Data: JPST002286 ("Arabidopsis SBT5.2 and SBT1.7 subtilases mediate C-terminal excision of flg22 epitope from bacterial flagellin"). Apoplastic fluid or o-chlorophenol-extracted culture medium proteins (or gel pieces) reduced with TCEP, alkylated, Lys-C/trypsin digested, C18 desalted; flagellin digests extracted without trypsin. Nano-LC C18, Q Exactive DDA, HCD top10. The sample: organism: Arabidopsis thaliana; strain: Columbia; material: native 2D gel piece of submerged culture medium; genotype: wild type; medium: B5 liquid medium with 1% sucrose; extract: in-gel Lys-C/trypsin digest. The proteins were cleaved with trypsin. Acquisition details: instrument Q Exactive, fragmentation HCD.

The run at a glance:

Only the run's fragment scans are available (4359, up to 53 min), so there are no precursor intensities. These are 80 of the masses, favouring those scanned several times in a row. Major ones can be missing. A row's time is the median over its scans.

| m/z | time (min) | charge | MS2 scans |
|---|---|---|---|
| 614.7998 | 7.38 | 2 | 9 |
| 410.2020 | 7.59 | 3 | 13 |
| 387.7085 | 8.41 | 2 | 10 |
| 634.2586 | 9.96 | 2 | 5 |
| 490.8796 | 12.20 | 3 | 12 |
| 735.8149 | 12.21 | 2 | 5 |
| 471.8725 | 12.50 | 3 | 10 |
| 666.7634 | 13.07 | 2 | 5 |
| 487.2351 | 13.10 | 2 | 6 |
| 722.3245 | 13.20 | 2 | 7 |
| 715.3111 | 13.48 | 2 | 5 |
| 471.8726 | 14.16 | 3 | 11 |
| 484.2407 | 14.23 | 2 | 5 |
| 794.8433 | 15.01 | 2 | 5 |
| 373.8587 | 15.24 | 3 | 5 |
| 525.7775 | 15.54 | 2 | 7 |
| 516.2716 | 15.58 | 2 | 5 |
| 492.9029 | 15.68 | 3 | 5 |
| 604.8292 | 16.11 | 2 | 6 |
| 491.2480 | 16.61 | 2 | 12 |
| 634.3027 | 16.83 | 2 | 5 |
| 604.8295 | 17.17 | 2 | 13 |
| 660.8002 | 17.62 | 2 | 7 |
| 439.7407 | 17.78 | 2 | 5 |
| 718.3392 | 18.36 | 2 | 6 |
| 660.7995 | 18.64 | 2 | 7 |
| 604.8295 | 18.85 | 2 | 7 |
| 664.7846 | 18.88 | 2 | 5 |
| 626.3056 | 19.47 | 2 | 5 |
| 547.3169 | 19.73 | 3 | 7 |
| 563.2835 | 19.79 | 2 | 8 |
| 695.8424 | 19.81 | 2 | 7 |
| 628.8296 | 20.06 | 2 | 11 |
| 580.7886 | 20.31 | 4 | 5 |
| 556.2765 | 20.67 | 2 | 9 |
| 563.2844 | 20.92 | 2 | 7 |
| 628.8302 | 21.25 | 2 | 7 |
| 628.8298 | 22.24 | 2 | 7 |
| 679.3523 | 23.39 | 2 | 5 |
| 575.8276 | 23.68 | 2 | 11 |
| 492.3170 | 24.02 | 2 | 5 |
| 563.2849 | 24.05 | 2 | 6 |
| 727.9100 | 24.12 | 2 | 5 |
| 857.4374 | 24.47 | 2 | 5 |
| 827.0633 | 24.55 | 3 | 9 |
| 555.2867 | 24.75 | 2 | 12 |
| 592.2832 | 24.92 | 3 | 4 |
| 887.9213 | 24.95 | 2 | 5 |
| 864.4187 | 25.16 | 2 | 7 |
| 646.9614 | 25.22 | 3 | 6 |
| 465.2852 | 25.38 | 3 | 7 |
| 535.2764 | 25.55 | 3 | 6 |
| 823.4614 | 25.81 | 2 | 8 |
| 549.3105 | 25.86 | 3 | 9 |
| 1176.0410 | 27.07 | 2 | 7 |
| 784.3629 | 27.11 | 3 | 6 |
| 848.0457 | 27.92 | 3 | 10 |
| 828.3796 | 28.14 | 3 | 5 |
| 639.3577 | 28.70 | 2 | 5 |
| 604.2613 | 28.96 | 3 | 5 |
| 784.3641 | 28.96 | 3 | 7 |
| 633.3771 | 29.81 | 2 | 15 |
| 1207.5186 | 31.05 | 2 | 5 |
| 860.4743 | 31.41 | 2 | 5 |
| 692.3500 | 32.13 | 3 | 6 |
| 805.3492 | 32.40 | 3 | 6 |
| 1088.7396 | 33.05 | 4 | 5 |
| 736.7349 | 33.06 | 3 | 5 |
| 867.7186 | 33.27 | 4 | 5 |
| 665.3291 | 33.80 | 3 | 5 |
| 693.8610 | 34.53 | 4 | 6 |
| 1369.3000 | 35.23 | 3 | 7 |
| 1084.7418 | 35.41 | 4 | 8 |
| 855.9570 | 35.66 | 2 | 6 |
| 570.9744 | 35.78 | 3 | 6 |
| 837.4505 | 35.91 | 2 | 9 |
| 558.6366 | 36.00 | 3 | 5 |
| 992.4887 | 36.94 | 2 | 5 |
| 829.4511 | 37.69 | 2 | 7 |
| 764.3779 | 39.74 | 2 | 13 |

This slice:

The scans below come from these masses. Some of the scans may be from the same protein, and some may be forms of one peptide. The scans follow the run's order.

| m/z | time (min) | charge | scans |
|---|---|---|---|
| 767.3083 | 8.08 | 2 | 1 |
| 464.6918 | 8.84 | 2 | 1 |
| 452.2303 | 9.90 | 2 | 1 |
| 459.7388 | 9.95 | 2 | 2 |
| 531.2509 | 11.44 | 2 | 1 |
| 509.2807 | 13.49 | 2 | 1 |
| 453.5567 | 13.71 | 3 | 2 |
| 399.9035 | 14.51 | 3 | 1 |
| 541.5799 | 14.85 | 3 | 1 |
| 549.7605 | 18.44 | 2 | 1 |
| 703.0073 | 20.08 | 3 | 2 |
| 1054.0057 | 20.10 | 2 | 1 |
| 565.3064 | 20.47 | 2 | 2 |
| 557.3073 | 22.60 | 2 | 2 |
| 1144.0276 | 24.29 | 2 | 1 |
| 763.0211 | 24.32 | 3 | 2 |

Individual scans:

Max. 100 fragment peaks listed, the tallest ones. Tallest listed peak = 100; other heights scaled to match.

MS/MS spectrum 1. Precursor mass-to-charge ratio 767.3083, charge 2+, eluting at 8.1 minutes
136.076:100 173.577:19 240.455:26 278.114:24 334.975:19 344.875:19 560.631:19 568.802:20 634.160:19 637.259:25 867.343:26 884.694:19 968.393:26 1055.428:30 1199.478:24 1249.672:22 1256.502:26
Ranking: {"YNGGSSTTESAC(cam)GDK": "90%"}
Source protein: EP1-like glycoprotein 3 (At1g78850, Q9ZVA4, Arabidopsis thaliana)
Identified fragments: 136.076 is Y immonium, 278.114 is b2, 637.259 is y6, 867.343 is y8, 968.393 is y9, 1055.428 is b11, 1199.478 is y12, 1256.502 is y13

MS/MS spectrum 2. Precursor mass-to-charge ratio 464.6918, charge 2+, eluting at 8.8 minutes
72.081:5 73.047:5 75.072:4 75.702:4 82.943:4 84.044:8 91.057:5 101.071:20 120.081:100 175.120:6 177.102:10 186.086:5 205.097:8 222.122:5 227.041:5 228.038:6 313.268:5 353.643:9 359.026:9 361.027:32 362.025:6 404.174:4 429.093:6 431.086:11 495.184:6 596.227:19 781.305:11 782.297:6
Ranking: {"FGQTC(cam)C(cam)R": "99%"}
Source protein: Stigma-specific STIG1-like protein 2 (At5g55110, Q9FLQ0, Arabidopsis thaliana)
Identified fragments: 84.044 is Q-NH3 immonium, 101.071 is Q immonium, 120.081 is F immonium, 175.120 is y1, 177.102 is a2, 186.086 is int. GQ, 205.097 is b2, 353.643 is y5-H2O(2+), 495.184 is y3, 596.227 is y4, 781.305 is y6

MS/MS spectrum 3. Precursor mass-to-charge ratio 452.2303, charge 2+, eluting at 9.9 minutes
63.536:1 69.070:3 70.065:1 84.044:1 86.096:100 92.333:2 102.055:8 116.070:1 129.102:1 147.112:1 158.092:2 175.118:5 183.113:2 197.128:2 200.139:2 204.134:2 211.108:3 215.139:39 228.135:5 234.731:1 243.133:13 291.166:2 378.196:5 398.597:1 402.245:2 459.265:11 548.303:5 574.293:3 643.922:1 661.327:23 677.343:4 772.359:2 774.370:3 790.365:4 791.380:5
Ranking: {"LESDGNIR": "75%", "LESDGNLR": "25%"}
Mass alone cannot separate the I and L versions.
Source protein: EP1-like glycoprotein 3 (At1g78850, Q9ZVA4, Arabidopsis thaliana) (or a close relative)
Identified fragments for the first candidate: 84.044 is E-H2O immonium, 86.096 is L/I immonium, 102.055 is E immonium, 158.092 is y1-NH3, 175.118 is y1, 200.139 is int. NI-CO, 215.139 is a2, 228.135 is int. NI, 243.133 is b2, 402.245 is y3, 459.265 is y4, 574.293 is y5, 661.327 is y6, 772.359 is y7-H2O, 790.365 is y7

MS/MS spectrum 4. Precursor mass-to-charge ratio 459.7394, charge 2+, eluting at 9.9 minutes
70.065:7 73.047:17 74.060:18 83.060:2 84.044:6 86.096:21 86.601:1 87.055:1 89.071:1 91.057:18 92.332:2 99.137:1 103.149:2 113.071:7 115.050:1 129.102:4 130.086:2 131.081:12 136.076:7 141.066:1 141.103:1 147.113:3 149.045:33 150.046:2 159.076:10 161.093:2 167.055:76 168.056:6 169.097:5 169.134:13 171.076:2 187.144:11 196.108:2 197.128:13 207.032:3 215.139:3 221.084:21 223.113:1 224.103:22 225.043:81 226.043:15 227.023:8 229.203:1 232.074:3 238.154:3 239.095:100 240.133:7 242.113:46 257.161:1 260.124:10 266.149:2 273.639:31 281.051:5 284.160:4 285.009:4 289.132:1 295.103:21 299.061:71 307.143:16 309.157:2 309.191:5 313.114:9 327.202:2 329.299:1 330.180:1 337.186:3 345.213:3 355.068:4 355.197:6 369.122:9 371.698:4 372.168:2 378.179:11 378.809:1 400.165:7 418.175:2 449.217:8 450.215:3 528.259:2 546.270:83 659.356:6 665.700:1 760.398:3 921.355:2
Ranking: {"ASTLPAAC(cam)K": "99%"}
Source protein: Non-specific lipid transfer protein GPI-anchored 31 (LTPG31, Q8VYI9, Arabidopsis thaliana)
Identified fragments: 70.065 is P immonium, 74.060 is T immonium, 86.096 is L/I immonium, 129.102 is y1-H2O, 130.086 is y1-NH3, 131.081 is a2, 141.066 is b2-H2O, 147.113 is y1, 159.076 is b2, 240.133 is int. PAA, 242.113 is b3-H2O, 260.124 is b3, 273.639 is y5(2+), 289.132 is y2-H2O, 307.143 is y2, 330.180 is y6(2+), 355.197 is b4-H2O, 371.698 is y7-H2O(2+), 378.179 is y3, 400.165 is int. PAAC(cam), 449.217 is y4, 546.270 is y5, 659.356 is y6, 760.398 is y7

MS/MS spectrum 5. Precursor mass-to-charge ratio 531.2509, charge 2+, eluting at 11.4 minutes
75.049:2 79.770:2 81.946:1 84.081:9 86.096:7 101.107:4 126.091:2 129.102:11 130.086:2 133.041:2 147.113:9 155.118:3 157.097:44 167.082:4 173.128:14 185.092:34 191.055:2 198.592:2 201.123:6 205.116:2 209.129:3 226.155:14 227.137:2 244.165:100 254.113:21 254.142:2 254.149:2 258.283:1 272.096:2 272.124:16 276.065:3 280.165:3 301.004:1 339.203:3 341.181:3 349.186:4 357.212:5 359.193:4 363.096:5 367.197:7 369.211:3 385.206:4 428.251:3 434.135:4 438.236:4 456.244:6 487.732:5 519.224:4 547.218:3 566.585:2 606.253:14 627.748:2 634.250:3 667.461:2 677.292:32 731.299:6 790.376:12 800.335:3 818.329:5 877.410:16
Ranking: {"SPSLASC(cam)DPK": "99%"}
Source protein: EP1-like glycoprotein 3 (At1g78850, Q9ZVA4, Arabidopsis thaliana)
Identified fragments: 84.081 is K-NH3 immonium, 86.096 is L/I immonium, 101.107 is K immonium, 129.102 is y1-H2O, 130.086 is y1-NH3, 133.041 is C(cam) immonium, 147.113 is y1, 157.097 is a2, 167.082 is b2-H2O, 173.128 is int. SL-CO, 185.092 is b2, 201.123 is int. SL, 226.155 is y2-H2O, 227.137 is y2-NH3, 244.165 is y2, 254.113 is b3-H2O, 272.124 is b3, 276.065 is int. C(cam)D, 341.181 is y3-H2O, 357.212 is a4, 359.193 is y3, 363.096 is int. SC(cam)D, 367.197 is b4-H2O, 369.211 is int. PSLA, 385.206 is b4, 428.251 is a5, 434.135 is int. ASC(cam)D, 438.236 is b5-H2O, 456.244 is b5, 487.732 is y9(2+), 519.224 is y4, 606.253 is y5, 677.292 is y6, 790.376 is y7, 818.329 is b8, 877.410 is y8

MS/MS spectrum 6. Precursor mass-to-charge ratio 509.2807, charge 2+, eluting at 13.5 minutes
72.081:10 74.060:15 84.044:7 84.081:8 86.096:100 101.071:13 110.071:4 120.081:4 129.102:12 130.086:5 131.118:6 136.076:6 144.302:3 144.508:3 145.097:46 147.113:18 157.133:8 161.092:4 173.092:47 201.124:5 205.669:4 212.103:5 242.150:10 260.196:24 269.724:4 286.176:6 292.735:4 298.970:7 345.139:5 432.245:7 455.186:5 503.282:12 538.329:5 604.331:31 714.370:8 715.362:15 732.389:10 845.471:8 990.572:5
Ranking: {"TAIQTAGDLK": "99%"}
Source protein: COBRA-like protein 9 (COBL9, Q9FJ13, Arabidopsis thaliana)
Identified fragments: 74.060 is a1, 84.044 is Q-NH3 immonium, 84.081 is K-NH3 immonium, 86.096 is L/I immonium, 101.071 is Q immonium, 129.102 is y1-H2O, 130.086 is y1-NH3, 145.097 is a2, 147.113 is y1, 173.092 is b2, 242.150 is int. IQ, 260.196 is y2, 286.176 is b3, 345.139 is int. TAGD, 432.245 is y4, 503.282 is y5, 604.331 is y6, 715.362 is y7-NH3, 732.389 is y7, 845.471 is y8

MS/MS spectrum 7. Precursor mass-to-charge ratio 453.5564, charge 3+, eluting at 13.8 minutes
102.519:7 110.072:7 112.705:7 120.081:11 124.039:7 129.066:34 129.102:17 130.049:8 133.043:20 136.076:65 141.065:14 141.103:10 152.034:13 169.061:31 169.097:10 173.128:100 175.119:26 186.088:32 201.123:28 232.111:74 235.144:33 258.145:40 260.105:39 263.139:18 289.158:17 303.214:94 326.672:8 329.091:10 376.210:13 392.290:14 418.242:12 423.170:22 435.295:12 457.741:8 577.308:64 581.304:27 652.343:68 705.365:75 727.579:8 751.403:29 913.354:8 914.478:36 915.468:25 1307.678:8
Ranking: {"GQC(cam)VYVAYDKR": "99%"}
Source protein: Stigma-specific STIG1-like protein 2 (At5g55110, Q9FLQ0, Arabidopsis thaliana) (or a close relative)
Identified fragments: 133.043 is C(cam) immonium, 136.076 is Y immonium, 169.061 is b2-NH3, 175.119 is y1, 186.088 is b2, 303.214 is y2, 326.672 is y5(2+), 329.091 is b3-NH3, 376.210 is y6(2+), 418.242 is y3, 423.170 is int. C(cam)VY, 457.741 is y7(2+), 581.304 is y4, 652.343 is y5, 751.403 is y6, 914.478 is y7

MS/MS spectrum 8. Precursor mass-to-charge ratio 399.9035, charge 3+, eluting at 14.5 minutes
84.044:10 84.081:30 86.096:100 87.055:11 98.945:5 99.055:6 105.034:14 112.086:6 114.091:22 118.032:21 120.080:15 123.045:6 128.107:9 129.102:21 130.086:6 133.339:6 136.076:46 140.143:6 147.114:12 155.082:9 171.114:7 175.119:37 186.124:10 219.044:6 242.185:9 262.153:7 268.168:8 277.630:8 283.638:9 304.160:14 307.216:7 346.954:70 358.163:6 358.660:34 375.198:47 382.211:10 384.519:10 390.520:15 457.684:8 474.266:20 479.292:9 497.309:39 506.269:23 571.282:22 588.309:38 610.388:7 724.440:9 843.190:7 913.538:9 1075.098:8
Ranking: {"KLTPGINVAER": "99%"}
Source protein: COBRA-like protein 9 (COBL9, Q9FJ13, Arabidopsis thaliana)
Identified fragments: 84.044 is E-H2O immonium, 84.081 is K-NH3 immonium, 86.096 is L/I immonium, 87.055 is N immonium, 112.086 is R-NH3 immonium, 175.119 is y1, 242.185 is b2, 304.160 is y2, 375.198 is y3, 382.211 is int. PGIN, 474.266 is y4, 479.292 is b5-H2O, 497.309 is b5, 571.282 is y5-NH3, 588.309 is y5, 610.388 is b6, 724.440 is b7

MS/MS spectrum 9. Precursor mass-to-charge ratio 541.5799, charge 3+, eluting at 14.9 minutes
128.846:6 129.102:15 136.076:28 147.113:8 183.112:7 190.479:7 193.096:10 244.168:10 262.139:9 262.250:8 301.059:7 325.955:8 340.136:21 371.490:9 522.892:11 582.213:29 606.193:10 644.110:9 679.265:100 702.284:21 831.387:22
Ranking: {"KDDSTLGNIPSC(cam)C(cam)R": "60%"}
Source protein: COBRA-like protein 9 (COBL9, Q9FJ13, Arabidopsis thaliana), if the peptide is right
Identified fragments: 340.136 is y5(2+), 582.213 is y4, 679.265 is y5, 831.387 is b8

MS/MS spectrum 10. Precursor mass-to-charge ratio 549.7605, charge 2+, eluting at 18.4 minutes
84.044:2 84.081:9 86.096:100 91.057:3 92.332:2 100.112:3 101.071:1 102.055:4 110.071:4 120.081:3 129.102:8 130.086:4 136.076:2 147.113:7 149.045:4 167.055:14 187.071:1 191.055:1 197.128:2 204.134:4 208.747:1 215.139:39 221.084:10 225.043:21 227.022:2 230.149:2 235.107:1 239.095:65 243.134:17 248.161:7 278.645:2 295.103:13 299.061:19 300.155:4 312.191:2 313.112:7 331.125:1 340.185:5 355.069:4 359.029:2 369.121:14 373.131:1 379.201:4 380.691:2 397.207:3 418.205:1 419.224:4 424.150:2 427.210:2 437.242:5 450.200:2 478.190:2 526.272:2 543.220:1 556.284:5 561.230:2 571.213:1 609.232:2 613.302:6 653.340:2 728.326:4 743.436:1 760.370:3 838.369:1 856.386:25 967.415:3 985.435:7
Ranking: {"IEGADSFMTK": "99%"}
Source protein: EP1-like glycoprotein 3 (At1g78850, Q9ZVA4, Arabidopsis thaliana) (or a close relative)
Identified fragments: 84.044 is E-H2O immonium, 84.081 is K-NH3 immonium, 86.096 is L/I immonium, 102.055 is E immonium, 120.081 is F immonium, 129.102 is y1-H2O, 130.086 is y1-NH3, 147.113 is y1, 187.071 is int. EG, 215.139 is a2, 230.149 is y2-H2O, 235.107 is int. SF, 243.134 is b2, 248.161 is y2, 300.155 is b3, 331.125 is int. GADS, 379.201 is y3, 526.272 is y4, 613.302 is y5, 728.326 is y6, 838.369 is y8-H2O, 856.386 is y8, 967.415 is y9-H2O, 985.435 is y9

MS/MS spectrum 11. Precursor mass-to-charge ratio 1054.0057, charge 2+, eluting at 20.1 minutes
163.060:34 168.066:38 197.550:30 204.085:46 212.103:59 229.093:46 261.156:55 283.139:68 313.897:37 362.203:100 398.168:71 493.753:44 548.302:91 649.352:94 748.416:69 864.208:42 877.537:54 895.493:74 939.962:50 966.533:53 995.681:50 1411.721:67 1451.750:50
Ranking: {"NNPNADASTQQAFVTSVTNK": "90%"}
Source protein: Inactive GDSL esterase/lipase-like protein 23 (GLL23, Q8W4H8, Arabidopsis thaliana)
Identified fragments: 212.103 is int. NP, 229.093 is b2, 261.156 is y2, 283.139 is int. PNA, 362.203 is y3, 398.168 is int. PNAD, 548.302 is y5, 649.352 is y6, 748.416 is y7, 895.493 is y8, 939.962 is y18(2+), 966.533 is y9

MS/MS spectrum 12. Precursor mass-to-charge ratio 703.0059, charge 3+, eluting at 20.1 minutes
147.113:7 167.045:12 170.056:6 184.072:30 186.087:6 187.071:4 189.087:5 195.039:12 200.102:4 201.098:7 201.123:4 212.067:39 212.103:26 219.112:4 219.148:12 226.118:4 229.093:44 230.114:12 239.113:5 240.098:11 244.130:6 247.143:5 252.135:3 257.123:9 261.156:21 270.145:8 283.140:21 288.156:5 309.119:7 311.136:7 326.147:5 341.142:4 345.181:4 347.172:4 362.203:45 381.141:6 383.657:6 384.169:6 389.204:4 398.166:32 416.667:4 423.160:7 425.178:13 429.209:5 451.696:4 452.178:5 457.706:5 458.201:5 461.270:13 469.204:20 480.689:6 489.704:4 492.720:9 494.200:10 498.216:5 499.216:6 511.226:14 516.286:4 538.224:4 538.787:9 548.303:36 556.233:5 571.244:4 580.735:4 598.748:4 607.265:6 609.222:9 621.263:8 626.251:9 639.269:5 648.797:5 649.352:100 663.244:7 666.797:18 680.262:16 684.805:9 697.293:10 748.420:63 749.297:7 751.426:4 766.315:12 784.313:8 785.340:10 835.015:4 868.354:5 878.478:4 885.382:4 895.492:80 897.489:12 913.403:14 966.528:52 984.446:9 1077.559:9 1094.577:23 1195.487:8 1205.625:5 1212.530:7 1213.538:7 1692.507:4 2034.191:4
The same neutral mass as scan 11, at another charge and at about the same time. The peaks in common include that scan's b2, y2, y3, y5, y6, y7, y8 and y9.
Ranking: {"NNPNADASTQQAFVTSVTNK": "99%"}
Source protein: Inactive GDSL esterase/lipase-like protein 23 (GLL23, Q8W4H8, Arabidopsis thaliana)
Identified fragments: 147.113 is y1, 186.087 is int. NA, 187.071 is int. AD, 189.087 is int. ST, 200.102 is int. QA, 201.098 is a2, 201.123 is int. VT, 212.067 is b2-NH3, 212.103 is int. NP, 219.112 is int. AF, 219.148 is int. FV-CO, 229.093 is b2, 230.114 is int. TQ, 244.130 is y2-NH3, 247.143 is int. FV, 257.123 is int. QQ, 261.156 is y2, 270.145 is int. VTS-H2O, 283.140 is int. PNA, 288.156 is int. VTS, 309.119 is b3-NH3, 326.147 is b3, 345.181 is y3-NH3, 347.172 is int. QAF, 362.203 is y3, 389.204 is int. TSVT, 398.166 is int. PNAD, 423.160 is b4-NH3, 429.209 is int. TQQA, 461.270 is y4, 469.204 is int. PNADA, 494.200 is b5-NH3, 511.226 is b5, 538.787 is y10-H2O(2+), 548.303 is y5, 556.233 is int. PNADAS, 609.222 is b6-NH3, 626.251 is b6, 649.352 is y6, 680.262 is b7-NH3, 697.293 is b7, 748.420 is y7, 766.315 is b8-H2O, 784.313 is b8, 868.354 is b9-NH3, 885.382 is b9, 895.492 is y8, 966.528 is y9, 1077.559 is y10-NH3, 1094.577 is y10, 1195.487 is b12-NH3, 1205.625 is y11-NH3, 1212.530 is b12, 1213.538 is b12 isotope

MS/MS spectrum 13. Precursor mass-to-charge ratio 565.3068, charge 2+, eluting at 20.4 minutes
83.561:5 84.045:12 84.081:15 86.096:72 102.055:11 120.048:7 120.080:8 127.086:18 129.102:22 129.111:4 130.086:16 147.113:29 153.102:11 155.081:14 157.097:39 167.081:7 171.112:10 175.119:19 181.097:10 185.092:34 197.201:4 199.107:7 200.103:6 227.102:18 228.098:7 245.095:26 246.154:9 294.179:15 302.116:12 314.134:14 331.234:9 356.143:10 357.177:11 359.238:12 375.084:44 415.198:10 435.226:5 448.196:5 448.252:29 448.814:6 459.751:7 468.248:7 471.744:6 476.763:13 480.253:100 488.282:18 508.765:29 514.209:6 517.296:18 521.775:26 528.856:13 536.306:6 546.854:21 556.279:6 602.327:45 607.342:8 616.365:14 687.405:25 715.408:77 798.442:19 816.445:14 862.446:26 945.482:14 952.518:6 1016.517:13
Ranking: {"IGPM(ox)LNELAR": "99%"}
Source protein: Inactive GDSL esterase/lipase-like protein 23 (GLL23, Q8W4H8, Arabidopsis thaliana)
Identified fragments: 84.045 is E-H2O immonium, 86.096 is L/I immonium, 102.055 is E immonium, 153.102 is b2-H2O, 171.112 is b2, 175.119 is y1, 246.154 is y2, 302.116 is int. GPM(ox), 357.177 is int. LNE, 359.238 is y3, 415.198 is b4, 448.252 is y8-CH4SO(2+), 471.744 is y8-NH3(2+), 476.763 is y9-CH4SO(2+), 480.253 is y8(2+), 488.282 is y4, 508.765 is y9(2+), 602.327 is y5, 715.408 is y6, 798.442 is y7-CH4SO, 862.446 is y7, 952.518 is y9-CH4SO, 1016.517 is y9

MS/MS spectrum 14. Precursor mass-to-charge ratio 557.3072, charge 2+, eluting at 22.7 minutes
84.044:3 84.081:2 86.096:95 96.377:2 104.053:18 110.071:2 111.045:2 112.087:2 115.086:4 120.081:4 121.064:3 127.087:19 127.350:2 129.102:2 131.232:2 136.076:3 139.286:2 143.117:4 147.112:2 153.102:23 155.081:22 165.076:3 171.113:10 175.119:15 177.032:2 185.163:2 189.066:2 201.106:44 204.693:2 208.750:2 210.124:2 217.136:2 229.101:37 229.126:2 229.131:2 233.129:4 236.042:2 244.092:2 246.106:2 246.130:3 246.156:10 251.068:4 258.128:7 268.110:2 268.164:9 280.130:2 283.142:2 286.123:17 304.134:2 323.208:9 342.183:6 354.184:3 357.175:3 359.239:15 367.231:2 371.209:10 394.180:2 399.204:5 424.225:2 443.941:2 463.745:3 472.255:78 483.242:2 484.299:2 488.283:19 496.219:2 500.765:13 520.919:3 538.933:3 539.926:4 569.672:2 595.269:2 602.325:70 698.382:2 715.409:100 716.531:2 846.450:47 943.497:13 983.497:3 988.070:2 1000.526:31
Relative to scan 13, this peptide measures about 16.00 Da lighter. The peaks in common include that scan's b2, y1, y2, y3, y4, y5 and y6. Shifted by that mass, divided by the ion's charge: that scan's b4 to 399.204, y7 to 846.450, y8(2+) to 472.255, y9 to 1000.526, y9(2+) to 500.765.
Ranking: {"IGPMLNELAR": "99%"}
Source protein: Inactive GDSL esterase/lipase-like protein 23 (GLL23, Q8W4H8, Arabidopsis thaliana)
Identified fragments: 84.044 is E-H2O immonium, 86.096 is L/I immonium, 104.053 is M immonium, 112.087 is R-NH3 immonium, 127.087 is int. GP-CO, 143.117 is a2, 153.102 is b2-H2O, 155.081 is int. GP, 171.113 is b2, 175.119 is y1, 201.106 is int. PM-CO, 229.101 is int. PM, 229.131 is y2-NH3, 244.092 is int. NE, 246.156 is y2, 268.164 is b3, 286.123 is int. GPM, 342.183 is int. PML, 357.175 is int. LNE, 359.239 is y3, 371.209 is a4, 399.204 is b4, 463.745 is y8-NH3(2+), 472.255 is y8(2+), 488.283 is y4, 500.765 is y9(2+), 602.325 is y5, 698.382 is y6-NH3, 715.409 is y6, 846.450 is y7, 943.497 is y8, 983.497 is y9-NH3, 1000.526 is y9

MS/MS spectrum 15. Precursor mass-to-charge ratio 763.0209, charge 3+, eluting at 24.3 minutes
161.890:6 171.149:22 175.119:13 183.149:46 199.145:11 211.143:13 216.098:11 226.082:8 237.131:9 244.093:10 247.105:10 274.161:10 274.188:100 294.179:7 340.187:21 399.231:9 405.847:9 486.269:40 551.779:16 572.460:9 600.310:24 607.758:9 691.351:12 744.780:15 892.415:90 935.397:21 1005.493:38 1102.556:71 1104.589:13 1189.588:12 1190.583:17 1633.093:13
Ranking: {"VVNEGGYTDYSPIEYNPDVR": "99%"}
Source protein: EP1-like glycoprotein 3 (At1g78850, Q9ZVA4, Arabidopsis thaliana) (or a close relative)
Identified fragments: 171.149 is a2, 175.119 is y1, 183.149 is int. PI-CO, 199.145 is b2, 211.143 is int. PI, 216.098 is int. NE-CO, 226.082 is int. NE-H2O, 244.093 is int. NE, 274.188 is y2, 340.187 is int. PIE, 486.269 is y4, 551.779 is y9(2+), 600.310 is y5, 892.415 is y7, 935.397 is b9, 1005.493 is y8, 1102.556 is y9, 1189.588 is y10, 1190.583 is y10 isotope

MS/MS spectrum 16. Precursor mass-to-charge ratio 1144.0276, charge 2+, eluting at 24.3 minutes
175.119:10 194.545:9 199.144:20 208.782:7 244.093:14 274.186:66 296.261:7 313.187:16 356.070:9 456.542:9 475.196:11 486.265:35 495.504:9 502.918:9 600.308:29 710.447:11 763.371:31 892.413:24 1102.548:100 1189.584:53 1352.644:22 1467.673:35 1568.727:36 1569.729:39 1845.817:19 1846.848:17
Same neutral mass as scan 15, at another charge and at about the same time. Recurring here: that scan's b2, y1, y2, y4, y5, y7, y9 and y10.
Ranking: {"VVNEGGYTDYSPIEYNPDVR": "99%"}
Source protein: EP1-like glycoprotein 3 (At1g78850, Q9ZVA4, Arabidopsis thaliana) (or a close relative)
Identified fragments: 175.119 is y1, 199.144 is b2, 244.093 is int. NE, 274.186 is y2, 313.187 is b3, 486.265 is y4, 600.308 is y5, 763.371 is y6, 892.413 is y7, 1102.548 is y9, 1189.584 is y10, 1352.644 is y11, 1467.673 is y12, 1568.727 is y13, 1569.729 is y13 isotope, 1845.817 is y16

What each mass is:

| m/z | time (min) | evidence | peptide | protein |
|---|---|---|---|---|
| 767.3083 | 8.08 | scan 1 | YNGGSSTTESAC(cam)GDK | At1g78850 |
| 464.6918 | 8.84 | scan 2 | FGQTC(cam)C(cam)R | At5g55110 |
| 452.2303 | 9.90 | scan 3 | LESDGNIR (I or L uncertain) | At1g78850 (or a close relative) |
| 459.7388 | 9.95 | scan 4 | ASTLPAAC(cam)K | LTPG31 |
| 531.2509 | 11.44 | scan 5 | SPSLASC(cam)DPK | At1g78850 |
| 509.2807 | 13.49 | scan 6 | TAIQTAGDLK | COBL9 |
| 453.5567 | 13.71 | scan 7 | GQC(cam)VYVAYDKR | At5g55110 (or a close relative) |
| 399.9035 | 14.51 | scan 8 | KLTPGINVAER | COBL9 |
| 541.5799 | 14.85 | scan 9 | KDDSTLGNIPSC(cam)C(cam)R (uncertain) | COBL9, if the peptide is right |
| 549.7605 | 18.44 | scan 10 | IEGADSFMTK | At1g78850 (or a close relative) |
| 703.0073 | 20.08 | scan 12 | NNPNADASTQQAFVTSVTNK | GLL23 |
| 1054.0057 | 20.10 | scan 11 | NNPNADASTQQAFVTSVTNK | GLL23 |
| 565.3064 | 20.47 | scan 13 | IGPM(ox)LNELAR | GLL23 |
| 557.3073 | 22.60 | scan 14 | IGPMLNELAR | GLL23 |
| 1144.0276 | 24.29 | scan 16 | VVNEGGYTDYSPIEYNPDVR | At1g78850 (or a close relative) |
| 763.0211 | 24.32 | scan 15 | VVNEGGYTDYSPIEYNPDVR | At1g78850 (or a close relative) |

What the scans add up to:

- Scans 1, 3, 5, 10, 15 and 16: 5 peptides of EP1-like glycoprotein 3 (At1g78850, Q9ZVA4, Arabidopsis thaliana). These scans cover residues 32-51, 277-284, 350-359 and 366-390 of its 441 residues. 3 of the peptides could also come from a close relative.
- Scans 2 and 7: 2 peptides of Stigma-specific STIG1-like protein 2 (At5g55110, Q9FLQ0, Arabidopsis thaliana). These scans cover residues 123-140 of its 163 residues. 1 of the peptides could also come from a close relative.
- Scans 6 and 8: 2 peptides of COBRA-like protein 9 (COBL9, Q9FJ13, Arabidopsis thaliana). These scans cover residues 135-144 and 604-614 of its 663 residues. Scan 9 may belong here too.
- Scans 11, 12, 13 and 14: 2 peptides of Inactive GDSL esterase/lipase-like protein 23 (GLL23, Q8W4H8, Arabidopsis thaliana). These scans cover residues 169-188 and 244-253 of its 386 residues.